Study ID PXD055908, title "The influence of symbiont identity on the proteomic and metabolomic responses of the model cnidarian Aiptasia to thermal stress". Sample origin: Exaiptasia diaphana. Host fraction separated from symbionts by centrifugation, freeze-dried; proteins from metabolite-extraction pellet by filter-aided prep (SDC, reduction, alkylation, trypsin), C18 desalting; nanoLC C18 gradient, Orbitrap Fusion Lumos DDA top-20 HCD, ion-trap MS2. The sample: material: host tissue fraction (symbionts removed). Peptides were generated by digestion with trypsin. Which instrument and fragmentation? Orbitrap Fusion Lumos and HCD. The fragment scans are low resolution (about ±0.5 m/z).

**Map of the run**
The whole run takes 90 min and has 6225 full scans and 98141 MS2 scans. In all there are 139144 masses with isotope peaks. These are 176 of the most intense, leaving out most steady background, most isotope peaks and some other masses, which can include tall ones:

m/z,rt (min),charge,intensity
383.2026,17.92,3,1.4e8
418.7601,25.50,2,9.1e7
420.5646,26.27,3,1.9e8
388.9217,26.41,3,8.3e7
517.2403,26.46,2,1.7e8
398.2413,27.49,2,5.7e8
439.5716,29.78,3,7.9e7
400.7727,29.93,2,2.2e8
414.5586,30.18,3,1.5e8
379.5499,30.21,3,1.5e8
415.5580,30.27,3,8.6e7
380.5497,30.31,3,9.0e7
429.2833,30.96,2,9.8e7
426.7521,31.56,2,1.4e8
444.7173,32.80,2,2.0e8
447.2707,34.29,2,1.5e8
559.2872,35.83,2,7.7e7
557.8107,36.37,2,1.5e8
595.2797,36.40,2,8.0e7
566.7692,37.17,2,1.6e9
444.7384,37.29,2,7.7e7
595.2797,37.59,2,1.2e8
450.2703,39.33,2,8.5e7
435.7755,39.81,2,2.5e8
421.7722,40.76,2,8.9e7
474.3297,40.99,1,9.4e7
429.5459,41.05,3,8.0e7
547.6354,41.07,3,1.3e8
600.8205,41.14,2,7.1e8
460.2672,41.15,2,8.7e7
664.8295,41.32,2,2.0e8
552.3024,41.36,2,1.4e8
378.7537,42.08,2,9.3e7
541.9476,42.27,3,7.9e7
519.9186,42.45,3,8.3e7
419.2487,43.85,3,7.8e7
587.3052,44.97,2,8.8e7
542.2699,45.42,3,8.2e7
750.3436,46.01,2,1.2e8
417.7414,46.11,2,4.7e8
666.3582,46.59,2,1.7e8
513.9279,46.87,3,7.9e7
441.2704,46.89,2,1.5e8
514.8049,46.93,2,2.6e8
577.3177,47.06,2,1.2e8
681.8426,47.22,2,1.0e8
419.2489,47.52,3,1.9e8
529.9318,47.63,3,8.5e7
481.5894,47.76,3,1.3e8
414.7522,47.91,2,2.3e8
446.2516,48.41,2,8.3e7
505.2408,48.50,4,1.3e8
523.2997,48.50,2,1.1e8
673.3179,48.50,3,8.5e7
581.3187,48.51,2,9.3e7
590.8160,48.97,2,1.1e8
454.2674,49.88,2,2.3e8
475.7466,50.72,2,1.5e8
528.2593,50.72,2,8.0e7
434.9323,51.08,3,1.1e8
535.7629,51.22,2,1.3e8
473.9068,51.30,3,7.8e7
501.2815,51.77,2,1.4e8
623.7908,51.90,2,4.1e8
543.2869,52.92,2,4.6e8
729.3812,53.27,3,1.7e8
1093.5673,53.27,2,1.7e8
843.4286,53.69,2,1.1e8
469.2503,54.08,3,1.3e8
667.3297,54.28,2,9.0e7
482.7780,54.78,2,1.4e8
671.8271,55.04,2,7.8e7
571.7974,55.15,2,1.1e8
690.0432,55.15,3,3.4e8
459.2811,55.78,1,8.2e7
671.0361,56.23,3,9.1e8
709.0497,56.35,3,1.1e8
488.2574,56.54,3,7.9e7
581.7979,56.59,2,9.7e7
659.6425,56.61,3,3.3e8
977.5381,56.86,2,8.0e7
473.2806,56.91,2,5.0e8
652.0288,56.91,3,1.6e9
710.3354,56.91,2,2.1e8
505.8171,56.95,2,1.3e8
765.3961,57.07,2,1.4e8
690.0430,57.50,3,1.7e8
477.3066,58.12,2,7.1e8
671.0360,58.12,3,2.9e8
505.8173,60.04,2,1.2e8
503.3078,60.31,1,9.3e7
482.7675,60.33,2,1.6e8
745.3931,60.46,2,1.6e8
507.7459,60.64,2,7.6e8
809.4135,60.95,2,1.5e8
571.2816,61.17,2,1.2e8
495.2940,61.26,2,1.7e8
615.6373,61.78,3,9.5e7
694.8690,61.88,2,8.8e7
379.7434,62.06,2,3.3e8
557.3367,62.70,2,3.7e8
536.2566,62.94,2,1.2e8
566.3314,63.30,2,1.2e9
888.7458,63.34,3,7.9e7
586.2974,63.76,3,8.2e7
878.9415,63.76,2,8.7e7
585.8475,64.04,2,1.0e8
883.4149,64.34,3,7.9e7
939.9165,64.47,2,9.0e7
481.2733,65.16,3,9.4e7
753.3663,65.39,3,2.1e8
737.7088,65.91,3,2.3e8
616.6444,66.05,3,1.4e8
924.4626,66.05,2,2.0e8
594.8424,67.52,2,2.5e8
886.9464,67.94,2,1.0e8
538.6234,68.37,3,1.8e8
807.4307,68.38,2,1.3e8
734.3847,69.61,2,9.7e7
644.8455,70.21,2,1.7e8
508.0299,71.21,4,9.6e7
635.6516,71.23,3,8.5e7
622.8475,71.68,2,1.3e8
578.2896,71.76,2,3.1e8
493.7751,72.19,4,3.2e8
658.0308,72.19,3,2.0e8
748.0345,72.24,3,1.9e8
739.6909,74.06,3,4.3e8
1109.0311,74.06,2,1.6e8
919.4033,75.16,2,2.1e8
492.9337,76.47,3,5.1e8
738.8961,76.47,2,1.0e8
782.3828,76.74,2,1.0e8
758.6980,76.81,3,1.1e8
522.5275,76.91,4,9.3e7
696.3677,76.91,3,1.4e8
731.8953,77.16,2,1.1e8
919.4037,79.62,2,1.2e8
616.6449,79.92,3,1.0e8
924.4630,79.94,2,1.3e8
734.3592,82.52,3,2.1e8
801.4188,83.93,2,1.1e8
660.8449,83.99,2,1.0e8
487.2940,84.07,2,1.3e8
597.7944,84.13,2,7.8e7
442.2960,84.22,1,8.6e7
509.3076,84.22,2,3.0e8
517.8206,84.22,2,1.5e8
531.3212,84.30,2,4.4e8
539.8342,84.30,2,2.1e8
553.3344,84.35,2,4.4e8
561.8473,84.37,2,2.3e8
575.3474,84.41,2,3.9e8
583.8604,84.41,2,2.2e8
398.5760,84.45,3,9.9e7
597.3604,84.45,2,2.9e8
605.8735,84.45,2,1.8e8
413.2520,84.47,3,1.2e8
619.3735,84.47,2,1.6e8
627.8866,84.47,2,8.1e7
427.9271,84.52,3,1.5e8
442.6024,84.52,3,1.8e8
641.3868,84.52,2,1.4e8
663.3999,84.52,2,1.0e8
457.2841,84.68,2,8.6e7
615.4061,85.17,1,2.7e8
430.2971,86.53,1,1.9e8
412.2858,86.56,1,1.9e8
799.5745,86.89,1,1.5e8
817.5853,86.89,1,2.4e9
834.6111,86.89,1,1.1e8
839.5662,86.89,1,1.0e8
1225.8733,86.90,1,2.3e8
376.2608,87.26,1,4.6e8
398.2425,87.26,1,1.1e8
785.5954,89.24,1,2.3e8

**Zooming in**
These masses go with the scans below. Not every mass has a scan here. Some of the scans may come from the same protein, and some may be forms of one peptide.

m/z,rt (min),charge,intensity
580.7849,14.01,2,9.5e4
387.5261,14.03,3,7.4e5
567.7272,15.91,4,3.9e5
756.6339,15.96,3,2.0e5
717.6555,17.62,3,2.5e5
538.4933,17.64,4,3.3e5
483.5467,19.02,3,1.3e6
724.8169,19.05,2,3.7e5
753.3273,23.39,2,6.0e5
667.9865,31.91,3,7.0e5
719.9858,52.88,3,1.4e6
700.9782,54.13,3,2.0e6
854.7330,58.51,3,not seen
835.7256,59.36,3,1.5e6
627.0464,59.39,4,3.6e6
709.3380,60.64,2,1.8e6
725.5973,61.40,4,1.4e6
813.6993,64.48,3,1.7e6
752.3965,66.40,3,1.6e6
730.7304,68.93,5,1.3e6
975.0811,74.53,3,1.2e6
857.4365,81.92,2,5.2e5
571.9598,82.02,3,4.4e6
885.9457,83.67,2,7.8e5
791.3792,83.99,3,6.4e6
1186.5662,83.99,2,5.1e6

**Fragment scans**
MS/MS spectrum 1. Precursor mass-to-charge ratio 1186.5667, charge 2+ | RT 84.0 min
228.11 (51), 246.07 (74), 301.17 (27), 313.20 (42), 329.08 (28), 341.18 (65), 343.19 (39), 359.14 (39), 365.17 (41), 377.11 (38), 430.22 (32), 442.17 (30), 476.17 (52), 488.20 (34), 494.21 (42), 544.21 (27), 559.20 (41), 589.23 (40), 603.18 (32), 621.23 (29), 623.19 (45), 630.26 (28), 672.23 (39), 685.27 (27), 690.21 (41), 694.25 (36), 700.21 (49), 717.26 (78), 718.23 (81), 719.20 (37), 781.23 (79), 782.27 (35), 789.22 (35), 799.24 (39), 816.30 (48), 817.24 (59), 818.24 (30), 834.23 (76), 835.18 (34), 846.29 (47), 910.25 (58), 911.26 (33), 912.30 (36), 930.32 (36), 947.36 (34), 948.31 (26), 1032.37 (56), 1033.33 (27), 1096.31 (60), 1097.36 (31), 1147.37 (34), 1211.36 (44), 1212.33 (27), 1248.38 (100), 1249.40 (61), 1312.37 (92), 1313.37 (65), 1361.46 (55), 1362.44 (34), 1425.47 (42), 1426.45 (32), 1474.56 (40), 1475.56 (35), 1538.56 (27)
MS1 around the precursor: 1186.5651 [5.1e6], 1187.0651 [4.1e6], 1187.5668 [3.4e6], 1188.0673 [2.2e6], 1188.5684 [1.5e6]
Explained peaks:
m/z 246.07: b3
m/z 359.14: b4
m/z 365.17: y3
m/z 494.21: y4
m/z 603.18: b6-H2O
m/z 621.23: b6
m/z 623.19: y5
m/z 694.25: y6
m/z 718.23: b7-NH3
m/z 719.20: b7-NH3 13C
m/z 781.23: y7
m/z 782.27: y7 13C
m/z 816.30: b8-H2O
m/z 817.24: b8-NH3
m/z 818.24: b8-NH3 13C
m/z 834.23: b8
m/z 835.18: b8 13C
m/z 910.25: y8
m/z 911.26: y8 13C
m/z 930.32: b9-NH3
m/z 947.36: b9
m/z 1096.31: y10
m/z 1097.36: y10 13C
m/z 1211.36: y11
m/z 1212.33: y11 13C
m/z 1312.37: y12
m/z 1313.37: y12 13C
m/z 1425.47: y13
m/z 1426.45: y13 13C
m/z 1538.56: y14
Peptide matches:
  SGTIFDNVLITDSVESAEEM[+15.9949]AK (confidence 99%)

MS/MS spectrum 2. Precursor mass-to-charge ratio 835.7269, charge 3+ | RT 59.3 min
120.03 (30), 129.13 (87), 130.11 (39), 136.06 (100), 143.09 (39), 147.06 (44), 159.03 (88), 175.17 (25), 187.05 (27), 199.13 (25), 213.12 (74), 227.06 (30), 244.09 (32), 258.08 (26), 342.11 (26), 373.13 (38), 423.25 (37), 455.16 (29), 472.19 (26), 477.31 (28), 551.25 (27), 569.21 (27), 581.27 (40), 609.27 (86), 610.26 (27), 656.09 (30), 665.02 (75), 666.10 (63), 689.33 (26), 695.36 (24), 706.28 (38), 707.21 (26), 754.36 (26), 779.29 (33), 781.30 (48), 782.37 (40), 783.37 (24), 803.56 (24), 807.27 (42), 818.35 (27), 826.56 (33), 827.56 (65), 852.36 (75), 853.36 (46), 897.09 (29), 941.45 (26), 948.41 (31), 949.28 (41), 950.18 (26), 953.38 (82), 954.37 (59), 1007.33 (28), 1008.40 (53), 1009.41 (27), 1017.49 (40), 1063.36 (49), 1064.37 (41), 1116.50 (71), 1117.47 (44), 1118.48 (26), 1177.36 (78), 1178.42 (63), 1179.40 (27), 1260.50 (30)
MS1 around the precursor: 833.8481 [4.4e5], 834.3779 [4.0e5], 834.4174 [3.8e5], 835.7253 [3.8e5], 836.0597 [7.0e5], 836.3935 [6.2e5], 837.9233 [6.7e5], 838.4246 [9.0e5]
Explained peaks:
m/z 136.06: imm. Y
m/z 147.06: y1
m/z 159.03: imm. W
m/z 187.05: b2
m/z 373.13: b3
m/z 423.25: y3
m/z 472.19: b4
m/z 477.31: y8^2+
m/z 551.25: y4
m/z 609.27: b5
m/z 610.26: b5 13C
m/z 665.02: y11^2+
m/z 695.36: b12^2+
m/z 706.28: b6
m/z 779.29: y13^2+
m/z 781.30: y6
m/z 818.35: b14-H2O^2+
m/z 827.56: b14^2+
m/z 852.36: y7
m/z 853.36: y7 13C
m/z 948.41: b8
m/z 949.28: y16^2+
m/z 953.38: y8
m/z 954.37: y8 13C
m/z 1017.49: y17^2+
m/z 1063.36: b9
m/z 1064.37: b9 13C
m/z 1116.50: y9
m/z 1117.47: y9 13C
m/z 1177.36: b10
m/z 1178.42: b10 13C
Peptide matches:
  GEWVHPEIDNPDYTADDKLYK (confidence 99%)

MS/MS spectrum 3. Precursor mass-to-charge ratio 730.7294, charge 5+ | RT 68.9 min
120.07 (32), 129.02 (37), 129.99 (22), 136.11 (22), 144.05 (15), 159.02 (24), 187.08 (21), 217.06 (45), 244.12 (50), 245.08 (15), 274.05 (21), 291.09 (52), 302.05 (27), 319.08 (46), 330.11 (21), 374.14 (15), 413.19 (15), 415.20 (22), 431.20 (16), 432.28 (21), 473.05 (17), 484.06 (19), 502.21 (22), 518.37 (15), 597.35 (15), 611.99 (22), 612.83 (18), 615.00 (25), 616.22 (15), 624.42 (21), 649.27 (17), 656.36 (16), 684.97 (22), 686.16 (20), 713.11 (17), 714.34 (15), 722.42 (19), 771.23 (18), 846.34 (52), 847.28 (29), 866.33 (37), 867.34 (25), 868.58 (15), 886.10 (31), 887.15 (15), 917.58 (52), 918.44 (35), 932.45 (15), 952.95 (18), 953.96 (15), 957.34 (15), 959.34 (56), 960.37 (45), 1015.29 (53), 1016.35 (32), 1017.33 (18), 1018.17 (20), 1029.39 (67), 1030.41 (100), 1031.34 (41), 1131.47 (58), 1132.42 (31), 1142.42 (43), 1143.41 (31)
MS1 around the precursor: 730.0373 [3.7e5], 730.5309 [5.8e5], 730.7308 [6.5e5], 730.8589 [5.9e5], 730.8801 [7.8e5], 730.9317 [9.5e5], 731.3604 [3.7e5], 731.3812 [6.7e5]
Explained peaks:
m/z 129.02: y1-H2O
m/z 136.11: imm. Y
m/z 159.02: imm. W
m/z 244.12: y2
m/z 518.37: y8^2+
m/z 611.99: y15^3+
m/z 624.42: y10^2+
m/z 656.36: b5
m/z 771.23: b6
m/z 886.10: b7
m/z 887.15: b7 13C
m/z 917.58: y15^2+
m/z 952.95: y16^2+
m/z 957.34: b16^2+
m/z 1015.29: b8
m/z 1016.35: b8 13C
m/z 1030.41: b17^2+
Peptide matches:
  KPEDWDDEIDGEWEAPM[+15.9949]IDNPDYKGEWKPK with an M+1 precursor (confidence 98%)

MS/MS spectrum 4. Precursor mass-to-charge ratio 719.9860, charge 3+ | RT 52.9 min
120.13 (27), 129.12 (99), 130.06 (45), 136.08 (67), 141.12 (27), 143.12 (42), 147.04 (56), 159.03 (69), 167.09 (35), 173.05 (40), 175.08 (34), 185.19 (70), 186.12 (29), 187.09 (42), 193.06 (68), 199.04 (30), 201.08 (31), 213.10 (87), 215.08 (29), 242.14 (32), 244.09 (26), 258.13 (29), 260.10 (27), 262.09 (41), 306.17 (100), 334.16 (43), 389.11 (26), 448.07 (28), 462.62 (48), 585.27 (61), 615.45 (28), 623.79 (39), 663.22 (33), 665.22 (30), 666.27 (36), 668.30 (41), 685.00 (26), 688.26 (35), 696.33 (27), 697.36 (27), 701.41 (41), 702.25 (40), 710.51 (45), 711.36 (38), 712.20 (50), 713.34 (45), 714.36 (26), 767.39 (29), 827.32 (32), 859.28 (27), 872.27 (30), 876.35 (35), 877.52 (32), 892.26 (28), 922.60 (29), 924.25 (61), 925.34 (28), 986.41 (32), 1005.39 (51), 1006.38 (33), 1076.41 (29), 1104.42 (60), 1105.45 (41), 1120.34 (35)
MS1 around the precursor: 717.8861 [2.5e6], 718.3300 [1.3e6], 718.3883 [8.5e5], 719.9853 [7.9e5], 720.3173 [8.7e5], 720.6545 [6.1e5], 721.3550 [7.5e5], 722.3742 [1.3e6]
Explained peaks:
m/z 136.08: imm. Y
m/z 147.04: y1
m/z 159.03: imm. W
m/z 187.09: b2
m/z 244.09: y2-H2O
m/z 262.09: y2
m/z 448.07: y4
m/z 666.27: b5 or b11^2+
m/z 712.20: y6
m/z 827.32: y7
m/z 892.26: b7
m/z 924.25: y8
m/z 925.34: y8 13C
m/z 986.41: y16^2+
m/z 1005.39: b8
m/z 1120.34: b9
Peptide matches:
  GEWVH[+57.0215]PEIDNPDYTADDK (confidence 60%)
  [+57.0215]-GEWVHPEIDNPDYTADDK (confidence 5%)
Too few site-determining ions to place the modification firmly.

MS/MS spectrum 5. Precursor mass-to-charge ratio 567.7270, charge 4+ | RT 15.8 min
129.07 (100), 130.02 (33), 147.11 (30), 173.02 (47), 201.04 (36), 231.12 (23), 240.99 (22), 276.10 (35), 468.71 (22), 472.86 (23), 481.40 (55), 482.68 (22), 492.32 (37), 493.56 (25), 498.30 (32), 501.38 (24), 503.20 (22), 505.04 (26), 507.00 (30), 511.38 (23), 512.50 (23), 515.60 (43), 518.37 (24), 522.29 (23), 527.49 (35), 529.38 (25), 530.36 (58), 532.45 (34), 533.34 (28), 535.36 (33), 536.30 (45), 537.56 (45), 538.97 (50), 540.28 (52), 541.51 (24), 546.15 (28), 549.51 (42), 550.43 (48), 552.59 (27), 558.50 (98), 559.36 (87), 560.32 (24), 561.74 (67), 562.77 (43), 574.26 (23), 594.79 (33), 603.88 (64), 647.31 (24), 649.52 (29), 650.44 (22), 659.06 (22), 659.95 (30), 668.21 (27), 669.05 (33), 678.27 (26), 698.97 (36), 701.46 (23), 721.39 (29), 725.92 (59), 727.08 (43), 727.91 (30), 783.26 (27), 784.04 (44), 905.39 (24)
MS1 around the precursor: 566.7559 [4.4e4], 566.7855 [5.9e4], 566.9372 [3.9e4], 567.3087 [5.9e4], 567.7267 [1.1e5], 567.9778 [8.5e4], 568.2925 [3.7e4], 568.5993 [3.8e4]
Explained peaks:
m/z 129.07: y1-H2O
m/z 147.11: y1
m/z 173.02: a2
m/z 201.04: b2
m/z 276.10: y2
m/z 574.26: b5
m/z 603.88: y10^2+
m/z 647.31: y5
m/z 668.21: y11^2+
m/z 725.92: y12^2+
m/z 783.26: y13^2+
m/z 905.39: y15^2+ or a8
Peptide matches:
  AEEEDEDDEEEDADKKDEK (confidence 99%)

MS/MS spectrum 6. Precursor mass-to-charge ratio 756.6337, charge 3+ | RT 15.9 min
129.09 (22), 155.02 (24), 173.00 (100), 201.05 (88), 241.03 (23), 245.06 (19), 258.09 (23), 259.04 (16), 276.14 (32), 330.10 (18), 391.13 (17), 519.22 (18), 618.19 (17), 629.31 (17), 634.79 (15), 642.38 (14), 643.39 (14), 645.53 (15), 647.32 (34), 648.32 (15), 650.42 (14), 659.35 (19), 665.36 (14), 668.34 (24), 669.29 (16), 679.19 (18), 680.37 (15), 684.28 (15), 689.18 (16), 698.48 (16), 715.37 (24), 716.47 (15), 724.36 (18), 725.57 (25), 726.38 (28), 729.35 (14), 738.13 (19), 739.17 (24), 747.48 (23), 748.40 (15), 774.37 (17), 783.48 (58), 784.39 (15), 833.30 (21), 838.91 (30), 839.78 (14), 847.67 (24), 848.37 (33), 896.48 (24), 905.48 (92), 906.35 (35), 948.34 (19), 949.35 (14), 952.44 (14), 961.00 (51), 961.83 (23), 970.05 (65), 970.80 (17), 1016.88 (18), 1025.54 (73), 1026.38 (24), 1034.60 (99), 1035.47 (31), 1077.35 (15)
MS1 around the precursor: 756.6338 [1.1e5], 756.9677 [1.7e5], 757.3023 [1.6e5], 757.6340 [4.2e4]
Same neutral mass as scan 5, in a different charge state and at about the same time. The peaks in common include that scan's b2, y2, y5, y11^2+ and y13^2+.
Explained peaks:
m/z 129.09: y1-H2O
m/z 173.00: a2
m/z 201.05: b2
m/z 258.09: y2-H2O
m/z 276.14: y2
m/z 330.10: b3
m/z 391.13: y3
m/z 519.22: y4
m/z 629.31: y5-H2O
m/z 647.32: y5
m/z 648.32: y5 13C
m/z 668.34: y11^2+
m/z 783.48: y13^2+
m/z 833.30: y7
m/z 847.67: y14^2+
m/z 905.48: y15^2+
m/z 948.34: y8
m/z 949.35: y8 13C
m/z 970.05: y16^2+
m/z 1025.54: y17-H2O^2+
m/z 1034.60: y17^2+
m/z 1077.35: y9
Peptide matches:
  AEEEDEDDEEEDADKKDEK (confidence 99%)

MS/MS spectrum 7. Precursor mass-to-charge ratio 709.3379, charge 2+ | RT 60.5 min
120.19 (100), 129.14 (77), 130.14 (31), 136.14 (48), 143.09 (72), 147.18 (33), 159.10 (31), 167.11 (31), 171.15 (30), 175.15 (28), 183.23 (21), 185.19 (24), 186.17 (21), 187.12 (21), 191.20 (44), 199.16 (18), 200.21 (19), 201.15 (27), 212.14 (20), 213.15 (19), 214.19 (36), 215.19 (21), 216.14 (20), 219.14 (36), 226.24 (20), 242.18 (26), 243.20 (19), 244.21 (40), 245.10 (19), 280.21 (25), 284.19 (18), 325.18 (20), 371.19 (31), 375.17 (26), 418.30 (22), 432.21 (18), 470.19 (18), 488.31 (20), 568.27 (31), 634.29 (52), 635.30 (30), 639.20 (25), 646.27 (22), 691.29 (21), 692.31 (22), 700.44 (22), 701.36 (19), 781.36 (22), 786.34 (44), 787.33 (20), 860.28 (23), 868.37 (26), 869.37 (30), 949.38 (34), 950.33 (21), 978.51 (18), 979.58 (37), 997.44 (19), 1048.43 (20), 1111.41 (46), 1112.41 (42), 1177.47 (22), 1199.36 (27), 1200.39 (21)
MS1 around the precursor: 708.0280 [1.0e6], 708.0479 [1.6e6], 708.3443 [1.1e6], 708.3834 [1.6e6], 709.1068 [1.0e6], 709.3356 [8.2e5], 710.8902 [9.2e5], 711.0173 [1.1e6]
Explained peaks:
m/z 129.14: y1-H2O
m/z 136.14: imm. Y
m/z 147.18: y1
m/z 191.20: a2
m/z 201.15: b2-H2O
m/z 219.14: b2
m/z 242.18: y2-H2O
m/z 634.29: y5
m/z 700.44: precursor-H2O^2+
m/z 781.36: y6
m/z 868.37: y7
m/z 978.51: b9-NH3
m/z 997.44: y8
m/z 1199.36: y10
m/z 1200.39: y10 13C
Peptide matches:
  FASDESFPNYIK (confidence 99%)

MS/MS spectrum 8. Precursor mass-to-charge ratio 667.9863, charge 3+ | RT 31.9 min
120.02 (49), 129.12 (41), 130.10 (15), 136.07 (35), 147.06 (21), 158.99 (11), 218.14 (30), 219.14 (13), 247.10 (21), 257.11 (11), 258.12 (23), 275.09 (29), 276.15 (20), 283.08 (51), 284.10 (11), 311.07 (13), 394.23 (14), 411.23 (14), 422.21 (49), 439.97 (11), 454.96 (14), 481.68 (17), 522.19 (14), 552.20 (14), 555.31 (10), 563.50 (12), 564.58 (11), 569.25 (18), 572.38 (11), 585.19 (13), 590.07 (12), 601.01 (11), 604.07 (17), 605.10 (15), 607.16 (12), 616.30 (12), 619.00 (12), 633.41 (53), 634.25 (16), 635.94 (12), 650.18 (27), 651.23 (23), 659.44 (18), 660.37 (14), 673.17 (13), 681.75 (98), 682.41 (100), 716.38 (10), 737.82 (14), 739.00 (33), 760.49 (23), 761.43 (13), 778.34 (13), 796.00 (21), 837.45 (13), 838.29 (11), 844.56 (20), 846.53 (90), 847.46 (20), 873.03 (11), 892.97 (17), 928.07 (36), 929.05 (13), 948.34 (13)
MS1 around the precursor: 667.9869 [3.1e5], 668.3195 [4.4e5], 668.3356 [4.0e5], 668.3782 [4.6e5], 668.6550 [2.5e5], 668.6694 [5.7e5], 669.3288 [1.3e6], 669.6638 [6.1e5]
Explained peaks:
m/z 120.02: imm. F
m/z 129.12: y1-H2O
m/z 136.07: imm. Y
m/z 147.06: y1
m/z 218.14: y2
m/z 283.08: a2
m/z 311.07: b2
m/z 650.18: y6
m/z 760.49: y14^2+
m/z 778.34: y7
m/z 846.53: y16^2+
m/z 892.97: b16^2+
m/z 928.07: y17^2+
m/z 948.34: y9
Peptide matches:
  FYGDAEKDKGIQTSEDAK (confidence 99%)

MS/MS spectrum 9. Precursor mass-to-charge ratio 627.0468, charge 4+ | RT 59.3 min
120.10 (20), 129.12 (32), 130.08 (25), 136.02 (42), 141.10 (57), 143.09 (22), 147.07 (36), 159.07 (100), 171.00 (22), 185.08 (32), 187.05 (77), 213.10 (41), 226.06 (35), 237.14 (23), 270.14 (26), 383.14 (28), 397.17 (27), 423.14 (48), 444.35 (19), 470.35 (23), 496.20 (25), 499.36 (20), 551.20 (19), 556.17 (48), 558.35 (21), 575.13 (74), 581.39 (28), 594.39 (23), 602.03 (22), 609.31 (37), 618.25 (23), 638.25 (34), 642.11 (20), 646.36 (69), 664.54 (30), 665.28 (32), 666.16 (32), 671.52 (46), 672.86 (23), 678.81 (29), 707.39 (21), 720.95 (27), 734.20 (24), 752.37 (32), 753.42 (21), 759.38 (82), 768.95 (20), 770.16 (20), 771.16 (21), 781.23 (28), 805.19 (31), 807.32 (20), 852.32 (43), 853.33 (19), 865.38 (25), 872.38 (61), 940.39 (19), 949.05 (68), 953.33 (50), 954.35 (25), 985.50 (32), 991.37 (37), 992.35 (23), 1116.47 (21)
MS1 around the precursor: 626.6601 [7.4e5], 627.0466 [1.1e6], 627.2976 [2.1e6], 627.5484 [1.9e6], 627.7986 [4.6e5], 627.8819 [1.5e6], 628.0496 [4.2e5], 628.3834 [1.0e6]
Same neutral mass as scan 2, at another charge and at about the same time. Shared peaks include that scan's y3, y4, y6, y7, y8, y9, y11^2+ and y16^2+.
Explained peaks:
m/z 136.02: imm. Y
m/z 147.07: y1
m/z 159.07: imm. W
m/z 187.05: b2
m/z 423.14: y3
m/z 551.20: y4
m/z 609.31: b5
m/z 638.25: b11^2+
m/z 665.28: y11^2+
m/z 666.16: y5
m/z 678.81: y17^3+
m/z 781.23: y6
m/z 807.32: a7
m/z 852.32: y7
m/z 853.33: y7 13C
m/z 949.05: y16^2+
m/z 953.33: y8
m/z 954.35: y8 13C
m/z 1116.47: y9
Peptide matches:
  GEWVHPEIDNPDYTADDKLYK (confidence 99%)

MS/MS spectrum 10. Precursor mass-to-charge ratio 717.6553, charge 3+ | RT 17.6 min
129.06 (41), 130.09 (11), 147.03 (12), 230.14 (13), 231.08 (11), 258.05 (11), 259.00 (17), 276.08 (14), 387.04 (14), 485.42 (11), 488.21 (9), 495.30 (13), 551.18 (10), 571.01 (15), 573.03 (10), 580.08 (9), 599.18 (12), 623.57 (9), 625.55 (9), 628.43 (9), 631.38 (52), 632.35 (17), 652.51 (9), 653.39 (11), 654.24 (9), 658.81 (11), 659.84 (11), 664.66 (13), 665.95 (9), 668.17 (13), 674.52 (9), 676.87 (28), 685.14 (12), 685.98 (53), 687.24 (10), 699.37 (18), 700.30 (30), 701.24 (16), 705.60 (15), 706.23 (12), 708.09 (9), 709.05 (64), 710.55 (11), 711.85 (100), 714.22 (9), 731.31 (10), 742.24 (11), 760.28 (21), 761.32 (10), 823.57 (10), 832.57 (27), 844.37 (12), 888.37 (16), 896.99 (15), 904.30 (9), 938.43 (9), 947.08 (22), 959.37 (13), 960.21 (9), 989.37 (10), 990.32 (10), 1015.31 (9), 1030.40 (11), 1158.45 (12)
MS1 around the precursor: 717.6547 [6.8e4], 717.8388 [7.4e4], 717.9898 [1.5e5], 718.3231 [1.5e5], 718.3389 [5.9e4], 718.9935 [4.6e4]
Explained peaks:
m/z 129.06: y1-H2O
m/z 147.03: y1
m/z 258.05: y2-H2O
m/z 259.00: b2
m/z 276.08: y2
m/z 488.21: b4
m/z 495.30: y8^2+
m/z 599.18: b5-H2O
m/z 631.38: y5
m/z 659.84: y11^2+
m/z 687.24: b12-H2O^2+
m/z 710.55: y12^2+
m/z 711.85: precursor-H2O^3+
m/z 714.22: b6-H2O
m/z 742.24: y6-H2O
m/z 760.28: y6
m/z 761.32: y6 13C
m/z 832.57: y14^2+
m/z 888.37: y7
m/z 904.30: b8
m/z 947.08: y16^2+
m/z 989.37: y8
Peptide matches:
  EETKEDTAEETKEPEEEK (confidence 99%)

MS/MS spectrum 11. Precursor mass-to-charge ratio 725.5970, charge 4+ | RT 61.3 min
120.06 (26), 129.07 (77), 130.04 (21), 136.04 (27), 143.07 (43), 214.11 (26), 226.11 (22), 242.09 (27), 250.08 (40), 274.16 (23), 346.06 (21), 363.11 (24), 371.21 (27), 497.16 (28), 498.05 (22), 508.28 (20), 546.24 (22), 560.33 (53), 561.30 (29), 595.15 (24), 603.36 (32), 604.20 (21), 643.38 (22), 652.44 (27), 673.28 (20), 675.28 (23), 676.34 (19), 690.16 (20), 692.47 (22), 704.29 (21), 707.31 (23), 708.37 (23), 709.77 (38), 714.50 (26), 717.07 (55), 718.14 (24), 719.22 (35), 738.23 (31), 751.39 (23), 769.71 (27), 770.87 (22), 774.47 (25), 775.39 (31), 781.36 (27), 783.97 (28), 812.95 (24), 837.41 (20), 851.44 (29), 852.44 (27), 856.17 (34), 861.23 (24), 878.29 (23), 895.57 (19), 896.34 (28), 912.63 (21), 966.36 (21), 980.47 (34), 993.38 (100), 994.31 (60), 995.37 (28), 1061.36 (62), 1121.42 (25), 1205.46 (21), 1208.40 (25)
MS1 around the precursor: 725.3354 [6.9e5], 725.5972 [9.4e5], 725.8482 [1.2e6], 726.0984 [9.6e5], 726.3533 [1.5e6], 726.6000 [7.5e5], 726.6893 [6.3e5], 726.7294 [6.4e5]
Explained peaks:
m/z 136.04: imm. Y
m/z 274.16: y2
m/z 595.15: b9^2+
m/z 707.31: b17^3+
m/z 774.47: y13^2+
m/z 781.36: y6
m/z 783.97: b12^2+
m/z 856.17: y14^2+
m/z 896.34: y7
m/z 912.63: y15^2+
m/z 993.38: y8
m/z 994.31: y8 13C
m/z 1121.42: y9
Peptide matches:
  C[+57.0215]KDDEM[+15.9949]SH[+57.0215]LYTLIVKPDNTYEVR (confidence 20%)
  C[+57.0215]KDDE[+57.0215]M[+15.9949]SHLYTLIVKPDNTYEVR (confidence 10%)
  C[+57.0215]KDD[+57.0215]EM[+15.9949]SHLYTLIVKPDNTYEVR (confidence 10%)
  C[+57.0215]KD[+57.0215]DEM[+15.9949]SHLYTLIVKPDNTYEVR (confidence 10%)
Too few site-determining ions to place the modification firmly.

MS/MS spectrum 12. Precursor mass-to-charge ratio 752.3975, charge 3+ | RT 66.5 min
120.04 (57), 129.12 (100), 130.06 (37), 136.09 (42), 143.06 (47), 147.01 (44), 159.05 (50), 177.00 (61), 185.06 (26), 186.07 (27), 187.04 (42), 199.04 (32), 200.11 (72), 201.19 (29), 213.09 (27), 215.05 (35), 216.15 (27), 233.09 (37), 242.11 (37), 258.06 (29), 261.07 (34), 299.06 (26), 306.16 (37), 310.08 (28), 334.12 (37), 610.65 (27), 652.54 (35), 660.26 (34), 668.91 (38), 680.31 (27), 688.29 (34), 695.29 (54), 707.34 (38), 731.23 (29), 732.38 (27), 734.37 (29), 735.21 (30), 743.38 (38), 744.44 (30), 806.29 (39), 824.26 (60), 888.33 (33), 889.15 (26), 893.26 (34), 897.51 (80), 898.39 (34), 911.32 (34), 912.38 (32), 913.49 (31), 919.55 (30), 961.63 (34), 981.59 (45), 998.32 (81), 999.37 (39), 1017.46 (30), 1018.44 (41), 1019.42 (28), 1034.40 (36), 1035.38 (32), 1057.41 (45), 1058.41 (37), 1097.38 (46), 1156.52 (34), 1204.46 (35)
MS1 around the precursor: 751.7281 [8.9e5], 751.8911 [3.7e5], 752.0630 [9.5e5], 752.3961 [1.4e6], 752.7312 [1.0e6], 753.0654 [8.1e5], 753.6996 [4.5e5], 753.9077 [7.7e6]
Explained peaks:
m/z 120.04: imm. F
m/z 129.12: y1-H2O
m/z 147.01: y1
m/z 177.00: a1
m/z 306.16: a2
m/z 334.12: b2
m/z 610.65: y11^2+
m/z 668.91: b11^2+
m/z 707.34: y6
m/z 806.29: y7
m/z 824.26: b14^2+
m/z 888.33: b15^2+
m/z 897.51: y16^2+
m/z 919.55: y8
m/z 961.63: y17^2+
m/z 1034.40: y9
Peptide matches:
  [+57.0215]-FEKPFSNEGKDLVVQFSVK (confidence 55%)
  FE[+57.0215]KPFSNEGKDLVVQFSVK (confidence 15%)
Too few site-determining ions to place the modification firmly.

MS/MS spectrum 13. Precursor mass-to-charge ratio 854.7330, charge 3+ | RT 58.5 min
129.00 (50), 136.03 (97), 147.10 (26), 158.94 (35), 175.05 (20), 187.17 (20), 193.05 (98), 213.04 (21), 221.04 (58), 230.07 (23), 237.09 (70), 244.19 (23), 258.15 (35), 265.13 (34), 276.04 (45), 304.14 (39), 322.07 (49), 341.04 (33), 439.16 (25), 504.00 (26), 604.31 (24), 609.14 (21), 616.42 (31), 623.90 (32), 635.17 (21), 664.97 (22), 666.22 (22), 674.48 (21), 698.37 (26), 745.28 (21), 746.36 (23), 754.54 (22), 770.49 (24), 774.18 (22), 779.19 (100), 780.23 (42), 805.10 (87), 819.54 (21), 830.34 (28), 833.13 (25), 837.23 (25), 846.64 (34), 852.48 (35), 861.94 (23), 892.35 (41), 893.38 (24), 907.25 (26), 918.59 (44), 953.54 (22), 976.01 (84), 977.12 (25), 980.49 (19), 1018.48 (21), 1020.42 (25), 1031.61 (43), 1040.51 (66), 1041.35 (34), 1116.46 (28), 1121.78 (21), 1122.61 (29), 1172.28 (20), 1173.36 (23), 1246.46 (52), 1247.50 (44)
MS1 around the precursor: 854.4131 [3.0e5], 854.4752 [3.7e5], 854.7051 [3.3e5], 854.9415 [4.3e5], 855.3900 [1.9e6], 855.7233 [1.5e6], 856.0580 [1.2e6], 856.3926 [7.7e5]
Explained peaks:
m/z 136.03: imm. Y
m/z 147.10: y1
m/z 187.17: b2
m/z 616.42: y10^2+
m/z 664.97: y11^2+
m/z 666.22: y5 or b11^2+
m/z 770.49: y13-H2O^2+
m/z 779.19: y13^2+
m/z 852.48: y7
m/z 892.35: b7
m/z 893.38: b7 13C
m/z 953.54: y8
m/z 1116.46: y9
Peptide matches:
  GEWVHPE[+57.0215]IDNPDYTADDKLYK (confidence 30%)
  [+57.0215]-GEWVHPEIDNPDYTADDKLYK (confidence 25%)
  GEWVH[+57.0215]PEIDNPDYTADDKLYK (confidence 10%)
  GE[+57.0215]WVHPEIDNPDYTADDKLYK (confidence 5%)
Too few site-determining ions to place the modification firmly.

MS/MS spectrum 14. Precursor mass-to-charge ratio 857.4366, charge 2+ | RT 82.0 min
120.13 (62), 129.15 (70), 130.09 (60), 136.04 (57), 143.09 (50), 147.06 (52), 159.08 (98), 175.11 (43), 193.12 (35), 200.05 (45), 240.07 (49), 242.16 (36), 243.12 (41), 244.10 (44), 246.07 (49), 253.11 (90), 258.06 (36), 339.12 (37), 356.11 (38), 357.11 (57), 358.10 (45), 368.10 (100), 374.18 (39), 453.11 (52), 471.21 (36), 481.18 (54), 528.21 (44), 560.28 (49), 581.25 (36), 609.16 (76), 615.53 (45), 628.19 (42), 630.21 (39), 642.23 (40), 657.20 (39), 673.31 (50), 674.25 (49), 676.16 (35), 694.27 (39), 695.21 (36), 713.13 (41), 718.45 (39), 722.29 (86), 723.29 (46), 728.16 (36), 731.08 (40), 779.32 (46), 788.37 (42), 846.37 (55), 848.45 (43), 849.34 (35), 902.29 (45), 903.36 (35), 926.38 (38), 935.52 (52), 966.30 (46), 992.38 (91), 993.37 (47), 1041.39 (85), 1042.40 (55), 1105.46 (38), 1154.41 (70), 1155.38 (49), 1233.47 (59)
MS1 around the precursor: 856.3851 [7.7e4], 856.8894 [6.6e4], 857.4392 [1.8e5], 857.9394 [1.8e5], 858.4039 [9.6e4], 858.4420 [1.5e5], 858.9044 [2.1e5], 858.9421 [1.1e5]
Explained peaks:
m/z 120.13: imm. F
m/z 147.06: y1
m/z 159.08: imm. W
m/z 246.07: y2
m/z 253.11: b2
m/z 356.11: y3-H2O
m/z 368.10: b3
m/z 374.18: y3
m/z 481.18: b4
m/z 560.28: y4
m/z 609.16: b6
m/z 673.31: y5
m/z 722.29: b7
m/z 723.29: b7 13C
m/z 779.32: b8
m/z 788.37: y6
m/z 848.45: precursor-H2O^2+
m/z 926.38: b9
m/z 935.52: y7
m/z 992.38: y8
m/z 993.37: y8 13C
m/z 1041.39: b10
m/z 1042.40: b10 13C
m/z 1105.46: y9
m/z 1154.41: b11
m/z 1155.38: b11 13C
m/z 1233.47: y11
Peptide matches:
  HDDIGAIGFDLWQVK (confidence 99%)

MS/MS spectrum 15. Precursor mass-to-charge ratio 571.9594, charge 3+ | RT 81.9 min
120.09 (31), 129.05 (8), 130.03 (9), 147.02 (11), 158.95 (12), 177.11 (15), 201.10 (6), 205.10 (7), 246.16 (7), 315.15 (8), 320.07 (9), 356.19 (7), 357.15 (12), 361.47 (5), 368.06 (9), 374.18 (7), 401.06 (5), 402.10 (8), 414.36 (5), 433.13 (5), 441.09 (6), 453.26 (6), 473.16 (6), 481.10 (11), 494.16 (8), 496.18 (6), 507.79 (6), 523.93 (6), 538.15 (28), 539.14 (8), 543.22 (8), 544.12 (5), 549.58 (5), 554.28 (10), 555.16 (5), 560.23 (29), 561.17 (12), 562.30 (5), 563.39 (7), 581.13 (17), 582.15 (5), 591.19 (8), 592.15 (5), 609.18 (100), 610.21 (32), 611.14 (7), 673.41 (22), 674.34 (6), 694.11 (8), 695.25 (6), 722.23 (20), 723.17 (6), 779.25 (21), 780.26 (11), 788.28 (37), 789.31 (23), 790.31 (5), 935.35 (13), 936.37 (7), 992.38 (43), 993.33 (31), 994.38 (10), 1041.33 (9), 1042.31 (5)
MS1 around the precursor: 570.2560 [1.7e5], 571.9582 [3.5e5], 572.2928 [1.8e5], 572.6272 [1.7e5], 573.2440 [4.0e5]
The same neutral mass as scan 14, at another charge and at about the same time. Shared peaks include that scan's y1, y2, y3, y4, y5, y6, y7 and y8.
Explained peaks:
m/z 120.09: imm. F
m/z 129.05: y1-H2O
m/z 130.03: y1-NH3
m/z 147.02: y1
m/z 158.95: imm. W
m/z 246.16: y2
m/z 356.19: y3-H2O
m/z 357.15: y3-NH3
m/z 368.06: b3
m/z 374.18: y3
m/z 481.10: b4
m/z 538.15: b5
m/z 539.14: b5 13C
m/z 543.22: y4-NH3
m/z 560.23: y4
m/z 561.17: y4 13C
m/z 581.13: a6
m/z 591.19: b6-H2O
m/z 609.18: b6
m/z 610.21: b6 13C
m/z 673.41: y5
m/z 674.34: y5 13C
m/z 722.23: b7
m/z 723.17: b7 13C
m/z 779.25: b8
m/z 780.26: b8 13C
m/z 788.28: y6
m/z 789.31: y6 13C
m/z 935.35: y7
m/z 936.37: y7 13C
m/z 992.38: y8
m/z 993.33: y8 13C
m/z 1041.33: b10
m/z 1042.31: b10 13C
Peptide matches:
  HDDIGAIGFDLWQVK (confidence 99%)

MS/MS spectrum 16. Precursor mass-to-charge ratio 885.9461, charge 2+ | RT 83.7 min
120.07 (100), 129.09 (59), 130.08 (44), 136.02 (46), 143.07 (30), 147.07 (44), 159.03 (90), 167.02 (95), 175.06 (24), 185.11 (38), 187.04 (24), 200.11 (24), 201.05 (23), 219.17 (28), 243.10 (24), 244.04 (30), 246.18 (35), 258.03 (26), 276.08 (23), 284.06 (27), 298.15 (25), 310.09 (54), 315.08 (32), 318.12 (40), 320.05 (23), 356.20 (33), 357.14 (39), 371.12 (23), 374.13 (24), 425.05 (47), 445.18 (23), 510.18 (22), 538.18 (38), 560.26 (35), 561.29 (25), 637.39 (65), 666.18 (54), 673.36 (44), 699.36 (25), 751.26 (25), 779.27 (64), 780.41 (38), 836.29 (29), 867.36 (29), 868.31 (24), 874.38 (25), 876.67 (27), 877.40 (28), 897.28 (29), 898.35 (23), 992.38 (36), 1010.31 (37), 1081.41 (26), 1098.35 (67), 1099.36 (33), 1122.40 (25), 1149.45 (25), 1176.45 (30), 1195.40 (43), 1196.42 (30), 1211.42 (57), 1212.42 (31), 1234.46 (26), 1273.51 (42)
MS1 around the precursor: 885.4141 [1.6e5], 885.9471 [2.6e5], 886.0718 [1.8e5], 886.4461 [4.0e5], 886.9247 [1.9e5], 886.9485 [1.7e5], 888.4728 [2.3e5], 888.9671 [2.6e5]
Explained peaks:
m/z 120.07: imm. F
m/z 129.09: y1-H2O
m/z 147.07: y1
m/z 159.03: imm. W
m/z 167.02: a1
m/z 246.18: y2
m/z 310.09: b2
m/z 356.20: y3-H2O
m/z 374.13: y3
m/z 425.05: b3
m/z 510.18: a4
m/z 538.18: b4
m/z 560.26: y4
m/z 666.18: b6
m/z 673.36: y5
m/z 699.36: b12^2+
m/z 751.26: a7
m/z 779.27: b7
m/z 780.41: b7 13C
m/z 836.29: b8
m/z 876.67: precursor-H2O^2+
m/z 992.38: y8
m/z 1098.35: b10
m/z 1099.36: b10 13C
m/z 1176.45: y10
m/z 1211.42: b11
m/z 1212.42: b11 13C
Peptide matches:
  H[+57.0215]DDIGAIGFDLWQVK (confidence 30%)
  [+57.0215]-HDDIGAIGFDLWQVK (confidence 25%)
  HD[+57.0215]DIGAIGFDLWQVK (confidence 20%)
Too few site-determining ions to place the modification firmly.

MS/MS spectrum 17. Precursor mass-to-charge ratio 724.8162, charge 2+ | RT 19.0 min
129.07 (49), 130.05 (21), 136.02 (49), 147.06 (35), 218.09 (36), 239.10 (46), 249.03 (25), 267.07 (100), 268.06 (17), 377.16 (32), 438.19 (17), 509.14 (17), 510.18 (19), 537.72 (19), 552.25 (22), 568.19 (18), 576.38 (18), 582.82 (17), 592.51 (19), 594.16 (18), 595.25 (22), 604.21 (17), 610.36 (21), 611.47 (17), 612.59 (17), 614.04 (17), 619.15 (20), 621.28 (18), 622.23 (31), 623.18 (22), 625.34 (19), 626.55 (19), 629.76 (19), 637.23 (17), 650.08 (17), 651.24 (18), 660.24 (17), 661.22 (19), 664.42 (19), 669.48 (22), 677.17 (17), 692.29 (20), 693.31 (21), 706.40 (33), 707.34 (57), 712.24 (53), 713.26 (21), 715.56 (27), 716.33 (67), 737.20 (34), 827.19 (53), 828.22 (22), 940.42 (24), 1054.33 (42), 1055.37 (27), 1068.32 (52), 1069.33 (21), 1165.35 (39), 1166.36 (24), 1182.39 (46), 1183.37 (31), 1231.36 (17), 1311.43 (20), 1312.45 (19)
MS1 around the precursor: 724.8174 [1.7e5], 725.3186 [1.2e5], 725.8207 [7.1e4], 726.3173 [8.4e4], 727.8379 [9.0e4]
Explained peaks:
m/z 129.07: y1-H2O
m/z 136.02: imm. Y
m/z 147.06: y1
m/z 218.09: y2
m/z 239.10: a2
m/z 249.03: b2-H2O
m/z 267.07: b2
m/z 377.16: b3-H2O
m/z 438.19: y4
m/z 509.14: b4
m/z 552.25: y6
m/z 582.82: y11-H2O^2+
m/z 594.16: a5
m/z 604.21: b5-H2O
m/z 622.23: b5
m/z 712.24: y7
m/z 713.26: y7 13C
m/z 715.56: precursor-H2O^2+
m/z 737.20: b6
m/z 827.19: y8
m/z 828.22: y8 13C
m/z 940.42: y9
m/z 1054.33: y10
m/z 1055.37: y10 13C
m/z 1068.32: b10
m/z 1069.33: b10 13C
m/z 1182.39: y11
m/z 1183.37: y11 13C
m/z 1231.36: b11
m/z 1311.43: y12
m/z 1312.45: y12 13C
Peptide matches:
  HEQNIDC[+57.0215]GGGYAK (confidence 99%)

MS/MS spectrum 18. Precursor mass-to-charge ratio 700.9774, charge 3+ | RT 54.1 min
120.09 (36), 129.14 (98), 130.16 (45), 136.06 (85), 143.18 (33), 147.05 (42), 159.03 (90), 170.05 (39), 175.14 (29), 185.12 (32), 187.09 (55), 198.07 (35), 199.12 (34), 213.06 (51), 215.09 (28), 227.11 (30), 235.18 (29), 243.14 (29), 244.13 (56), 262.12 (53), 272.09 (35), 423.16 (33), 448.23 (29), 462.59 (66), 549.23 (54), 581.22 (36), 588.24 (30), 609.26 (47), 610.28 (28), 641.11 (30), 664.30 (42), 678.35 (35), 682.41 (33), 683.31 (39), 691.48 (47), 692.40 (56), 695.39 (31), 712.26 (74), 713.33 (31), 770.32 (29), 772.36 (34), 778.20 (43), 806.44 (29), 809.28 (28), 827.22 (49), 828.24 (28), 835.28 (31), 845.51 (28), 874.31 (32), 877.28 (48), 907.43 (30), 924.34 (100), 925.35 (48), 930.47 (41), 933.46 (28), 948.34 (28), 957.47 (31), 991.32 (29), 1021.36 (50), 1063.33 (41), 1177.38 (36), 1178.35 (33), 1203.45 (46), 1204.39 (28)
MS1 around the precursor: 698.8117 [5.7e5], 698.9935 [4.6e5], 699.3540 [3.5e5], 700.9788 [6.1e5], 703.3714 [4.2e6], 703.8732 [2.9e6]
Against scan 9, the neutral mass is about 404.25 Da lighter. Recurring here: scan 9's b2, b5 and y1. Moved by the same mass: scan 9's y5 to 262.12 (y2 here), y7 to 448.23 (y4 here), y8 to 549.23 (y5 here), y9 to 712.26 (y6 here).
Explained peaks:
m/z 136.06: imm. Y
m/z 147.05: y1
m/z 159.03: imm. W
m/z 187.09: b2
m/z 262.12: y2
m/z 448.23: y4
m/z 549.23: y5
m/z 609.26: b5
m/z 695.39: b12^2+
m/z 712.26: y6
m/z 713.33: y6 13C
m/z 806.44: y14-H2O^2+
m/z 809.28: y7-H2O
m/z 827.22: y7 or b14^2+
m/z 835.28: b7
m/z 924.34: y8
m/z 925.35: y8 13C
m/z 948.34: b8
m/z 1177.38: b10
m/z 1178.35: b10 13C
Peptide matches:
  GEWVHPEIDNPDYTADDK (confidence 99%)

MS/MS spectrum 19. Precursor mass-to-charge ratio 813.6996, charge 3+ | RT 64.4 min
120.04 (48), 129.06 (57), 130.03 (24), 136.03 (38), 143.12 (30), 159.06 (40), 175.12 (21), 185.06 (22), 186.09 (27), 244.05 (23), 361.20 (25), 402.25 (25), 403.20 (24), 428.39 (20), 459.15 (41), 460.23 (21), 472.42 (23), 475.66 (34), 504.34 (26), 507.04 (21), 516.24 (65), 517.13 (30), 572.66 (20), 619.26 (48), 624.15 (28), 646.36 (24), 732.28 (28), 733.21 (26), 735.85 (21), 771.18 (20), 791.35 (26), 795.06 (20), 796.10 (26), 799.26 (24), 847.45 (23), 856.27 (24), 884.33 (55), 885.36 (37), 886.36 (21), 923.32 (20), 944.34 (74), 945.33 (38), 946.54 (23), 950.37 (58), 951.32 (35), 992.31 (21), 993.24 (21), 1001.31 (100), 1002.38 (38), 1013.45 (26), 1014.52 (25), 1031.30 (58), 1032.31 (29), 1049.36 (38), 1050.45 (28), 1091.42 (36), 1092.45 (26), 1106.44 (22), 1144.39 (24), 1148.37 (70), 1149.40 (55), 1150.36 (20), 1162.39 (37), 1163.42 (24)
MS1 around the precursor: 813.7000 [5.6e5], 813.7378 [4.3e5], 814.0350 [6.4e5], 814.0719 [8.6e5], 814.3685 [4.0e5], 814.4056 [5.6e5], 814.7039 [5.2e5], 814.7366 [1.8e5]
Explained peaks:
m/z 120.04: imm. F
m/z 129.06: y1-H2O
m/z 136.03: imm. Y
m/z 361.20: b7^2+
m/z 402.25: y4
m/z 459.15: y5
m/z 516.24: b9^2+
m/z 572.66: b10^2+
m/z 619.26: y6
m/z 624.15: b6
m/z 646.36: b11^2+
m/z 732.28: y7
m/z 847.45: y8
m/z 856.27: a8
m/z 884.33: b8
m/z 885.36: b8 13C
m/z 944.34: y9
m/z 945.33: y9 13C
m/z 1001.31: y10
m/z 1002.38: y10 13C
m/z 1031.30: b9
m/z 1032.31: b9 13C
m/z 1106.44: y20^2+
m/z 1144.39: b10
m/z 1148.37: y11
m/z 1149.40: y11 13C
Peptide matches:
  NLHGDSPYM[+15.9949]IM[+15.9949]FGPDIC[+57.0215]GPGTK (confidence 99%)

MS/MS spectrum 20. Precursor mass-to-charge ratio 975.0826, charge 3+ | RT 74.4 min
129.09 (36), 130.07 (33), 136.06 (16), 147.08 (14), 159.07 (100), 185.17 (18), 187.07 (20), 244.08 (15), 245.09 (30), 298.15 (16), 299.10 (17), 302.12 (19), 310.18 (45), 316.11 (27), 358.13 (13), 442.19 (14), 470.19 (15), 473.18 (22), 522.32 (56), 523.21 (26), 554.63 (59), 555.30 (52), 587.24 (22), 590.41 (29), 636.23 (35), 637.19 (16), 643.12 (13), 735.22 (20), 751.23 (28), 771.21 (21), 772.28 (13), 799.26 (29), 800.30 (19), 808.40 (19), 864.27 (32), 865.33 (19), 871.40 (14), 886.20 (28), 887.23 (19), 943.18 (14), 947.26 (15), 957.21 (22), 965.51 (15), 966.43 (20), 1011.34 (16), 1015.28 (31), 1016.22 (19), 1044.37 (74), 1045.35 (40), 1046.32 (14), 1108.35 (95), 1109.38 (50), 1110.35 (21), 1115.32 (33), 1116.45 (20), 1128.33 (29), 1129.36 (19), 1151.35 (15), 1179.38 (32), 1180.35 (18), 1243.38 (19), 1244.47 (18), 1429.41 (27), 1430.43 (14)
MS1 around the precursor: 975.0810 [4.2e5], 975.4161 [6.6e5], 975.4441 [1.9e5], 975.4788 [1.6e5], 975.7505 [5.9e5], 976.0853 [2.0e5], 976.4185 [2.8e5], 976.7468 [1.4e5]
Explained peaks:
m/z 136.06: imm. Y
m/z 147.08: y1
m/z 159.07: imm. W
m/z 310.18: y2
m/z 470.19: b4
m/z 522.32: y4
m/z 523.21: y4 13C
m/z 554.63: y9^2+
m/z 590.41: y10^2+
m/z 636.23: y5
m/z 637.19: y5 13C
m/z 751.23: y6
m/z 771.21: b6
m/z 772.28: b6 13C
m/z 799.26: b13-H2O^2+
m/z 808.40: b13^2+
m/z 864.27: y7
m/z 865.33: y7 13C
m/z 886.20: b7
m/z 887.23: b7 13C
m/z 957.21: b16^2+
m/z 1011.34: y8
m/z 1015.28: b8
m/z 1016.22: b8 13C
m/z 1108.35: y9
m/z 1109.38: y9 13C
m/z 1128.33: b9
m/z 1129.36: b9 13C
m/z 1179.38: y10
m/z 1180.35: y10 13C
m/z 1243.38: b10
m/z 1244.47: b10 13C
m/z 1429.41: b12
m/z 1430.43: b12 13C
Peptide matches:
  KPEDWDDEIDGEWEAPM[+15.9949]IDNPDYK (confidence 99%)

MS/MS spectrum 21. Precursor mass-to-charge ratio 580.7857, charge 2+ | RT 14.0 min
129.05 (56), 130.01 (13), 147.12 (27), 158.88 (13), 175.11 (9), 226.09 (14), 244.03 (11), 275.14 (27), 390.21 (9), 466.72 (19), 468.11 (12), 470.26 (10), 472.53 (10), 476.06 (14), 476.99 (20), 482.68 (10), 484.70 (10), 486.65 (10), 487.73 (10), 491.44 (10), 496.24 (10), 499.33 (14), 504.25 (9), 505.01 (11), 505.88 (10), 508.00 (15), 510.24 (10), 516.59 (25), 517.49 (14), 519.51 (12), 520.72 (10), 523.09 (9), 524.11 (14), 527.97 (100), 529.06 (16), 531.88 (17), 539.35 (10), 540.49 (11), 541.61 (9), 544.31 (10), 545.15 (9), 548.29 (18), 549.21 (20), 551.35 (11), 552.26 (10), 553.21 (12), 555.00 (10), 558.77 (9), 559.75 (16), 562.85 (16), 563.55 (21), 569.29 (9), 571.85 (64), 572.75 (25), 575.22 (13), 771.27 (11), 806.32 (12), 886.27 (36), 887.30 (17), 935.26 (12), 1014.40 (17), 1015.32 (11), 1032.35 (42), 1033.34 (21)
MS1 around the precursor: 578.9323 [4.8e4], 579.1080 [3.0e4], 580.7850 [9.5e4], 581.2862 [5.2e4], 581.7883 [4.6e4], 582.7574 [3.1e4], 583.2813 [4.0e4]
Explained peaks:
m/z 129.05: y1-H2O
m/z 147.12: y1
m/z 226.09: b2
m/z 275.14: y2
m/z 390.21: y3
m/z 468.11: y7^2+
m/z 470.26: b4
m/z 571.85: precursor-H2O^2+
m/z 771.27: b6
m/z 806.32: y6
m/z 886.27: b7
m/z 887.30: b7 13C
m/z 935.26: y7
m/z 1014.40: b8
m/z 1015.32: b8 13C
m/z 1032.35: y8
m/z 1033.34: y8 13C
Peptide matches:
  KPEDWDDKK (confidence 99%)

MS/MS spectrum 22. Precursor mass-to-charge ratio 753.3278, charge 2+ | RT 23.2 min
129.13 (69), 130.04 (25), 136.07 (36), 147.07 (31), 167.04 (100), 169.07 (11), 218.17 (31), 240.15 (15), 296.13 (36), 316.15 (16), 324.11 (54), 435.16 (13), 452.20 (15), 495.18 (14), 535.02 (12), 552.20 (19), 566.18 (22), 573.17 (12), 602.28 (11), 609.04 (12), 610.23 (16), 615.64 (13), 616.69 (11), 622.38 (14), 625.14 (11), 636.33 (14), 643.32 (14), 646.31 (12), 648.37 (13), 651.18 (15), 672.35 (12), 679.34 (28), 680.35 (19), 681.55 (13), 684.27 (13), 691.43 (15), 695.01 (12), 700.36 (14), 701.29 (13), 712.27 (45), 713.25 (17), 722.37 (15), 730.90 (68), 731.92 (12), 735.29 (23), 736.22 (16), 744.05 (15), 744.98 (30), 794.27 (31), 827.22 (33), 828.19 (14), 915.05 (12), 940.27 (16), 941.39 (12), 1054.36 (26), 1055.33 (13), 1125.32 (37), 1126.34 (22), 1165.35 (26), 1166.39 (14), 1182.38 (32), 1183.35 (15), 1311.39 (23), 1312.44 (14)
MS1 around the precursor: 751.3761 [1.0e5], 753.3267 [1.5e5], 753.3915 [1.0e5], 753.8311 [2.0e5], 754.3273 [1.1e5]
Explained peaks:
m/z 129.13: y1-H2O
m/z 136.07: imm. Y
m/z 147.07: y1
m/z 167.04: a1
m/z 218.17: y2
m/z 296.13: a2
m/z 324.11: b2
m/z 435.16: b3-NH3
m/z 452.20: b3
m/z 495.18: y5
m/z 552.20: y6
m/z 566.18: b4
m/z 651.18: a5
m/z 679.34: b5
m/z 712.27: y7
m/z 713.25: y7 13C
m/z 794.27: b6
m/z 827.22: y8
m/z 828.19: y8 13C
m/z 940.27: y9
m/z 941.39: y9 13C
m/z 1054.36: y10
m/z 1055.33: y10 13C
m/z 1125.32: b10
m/z 1126.34: b10 13C
m/z 1182.38: y11
m/z 1183.35: y11 13C
m/z 1311.39: y12
m/z 1312.44: y12 13C
Peptide matches:
  H[+57.0215]EQNIDC[+57.0215]GGGYAK (confidence 40%)
  [+57.0215]-HEQNIDC[+57.0215]GGGYAK (confidence 40%)
  HE[+57.0215]QNIDC[+57.0215]GGGYAK (confidence 10%)
Too few site-determining ions to place the modification firmly.

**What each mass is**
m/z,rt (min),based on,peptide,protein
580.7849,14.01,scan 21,KPEDWDDKK,Calreticulin (A0A913X949)
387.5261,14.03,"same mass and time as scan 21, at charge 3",KPEDWDDKK,Calreticulin (A0A913X949)
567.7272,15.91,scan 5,AEEEDEDDEEEDADKKDEK,Calreticulin (A0A913X949)
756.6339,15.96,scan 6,AEEEDEDDEEEDADKKDEK,Calreticulin (A0A913X949)
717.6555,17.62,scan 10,EETKEDTAEETKEPEEEK,Calreticulin (A0A913X949)
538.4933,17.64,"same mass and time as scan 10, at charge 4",EETKEDTAEETKEPEEEK,Calreticulin (A0A913X949)
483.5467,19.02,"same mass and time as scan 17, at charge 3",HEQNIDC[+57.0215]GGGYAK,Calreticulin (A0A913X949)
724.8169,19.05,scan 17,HEQNIDC[+57.0215]GGGYAK,Calreticulin (A0A913X949)
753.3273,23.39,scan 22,H[+57.0215]EQNIDC[+57.0215]GGGYAK (site uncertain),Calreticulin (A0A913X949)
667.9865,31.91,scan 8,FYGDAEKDKGIQTSEDAK,Calreticulin (A0A913X949)
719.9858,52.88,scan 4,GEWVH[+57.0215]PEIDNPDYTADDK (uncertain),"Calreticulin (A0A913X949), if the peptide is right"
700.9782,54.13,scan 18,GEWVHPEIDNPDYTADDK,Calreticulin (A0A913X949)
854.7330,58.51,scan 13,GEWVHPE[+57.0215]IDNPDYTADDKLYK (only a guess),"Calreticulin (A0A913X949), if the peptide is right"
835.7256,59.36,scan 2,GEWVHPEIDNPDYTADDKLYK,Calreticulin (A0A913X949)
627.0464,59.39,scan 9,GEWVHPEIDNPDYTADDKLYK,Calreticulin (A0A913X949)
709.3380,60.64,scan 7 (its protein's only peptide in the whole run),FASDESFPNYIK,Dystroglycan-type cadherin-like domain-containing protein (A0A913WQ87) (rests on one peptide)
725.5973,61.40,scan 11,C[+57.0215]KDDEM[+15.9949]SH[+57.0215]LYTLIVKPDNTYEVR (only a guess),"Calreticulin (A0A913X949), if the peptide is right"
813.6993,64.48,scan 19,NLHGDSPYM[+15.9949]IM[+15.9949]FGPDIC[+57.0215]GPGTK,Calreticulin (A0A913X949)
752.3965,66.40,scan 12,[+57.0215]-FEKPFSNEGKDLVVQFSVK (uncertain),"Calreticulin (A0A913X949), if the peptide is right"
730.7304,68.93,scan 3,KPEDWDDEIDGEWEAPM[+15.9949]IDNPDYKGEWKPK with an M+1 precursor,Calreticulin (A0A913X949)
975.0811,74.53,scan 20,KPEDWDDEIDGEWEAPM[+15.9949]IDNPDYK,Calreticulin (A0A913X949)
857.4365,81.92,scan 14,HDDIGAIGFDLWQVK,Calreticulin (A0A913X949)
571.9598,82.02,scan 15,HDDIGAIGFDLWQVK,Calreticulin (A0A913X949)
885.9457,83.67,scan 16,H[+57.0215]DDIGAIGFDLWQVK (only a guess),"Calreticulin (A0A913X949), if the peptide is right"
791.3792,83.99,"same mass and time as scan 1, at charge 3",SGTIFDNVLITDSVESAEEM[+15.9949]AK,Calreticulin (A0A913X949)
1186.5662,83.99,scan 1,SGTIFDNVLITDSVESAEEM[+15.9949]AK,Calreticulin (A0A913X949)

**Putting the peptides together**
- Scans 1, 2, 3, 5, 6, 8, 9, 10, 14, 15, 17, 18, 19, 20, 21 and 22: 12 peptides of Calreticulin (A0A913X949). These scans cover residues 54-71, 98-110, 120-141, 214-222, 248-277, 286-343, 383-401 and 414-431 of its 445 residues. Scans 4, 11, 12, 13 and 16 may belong here too.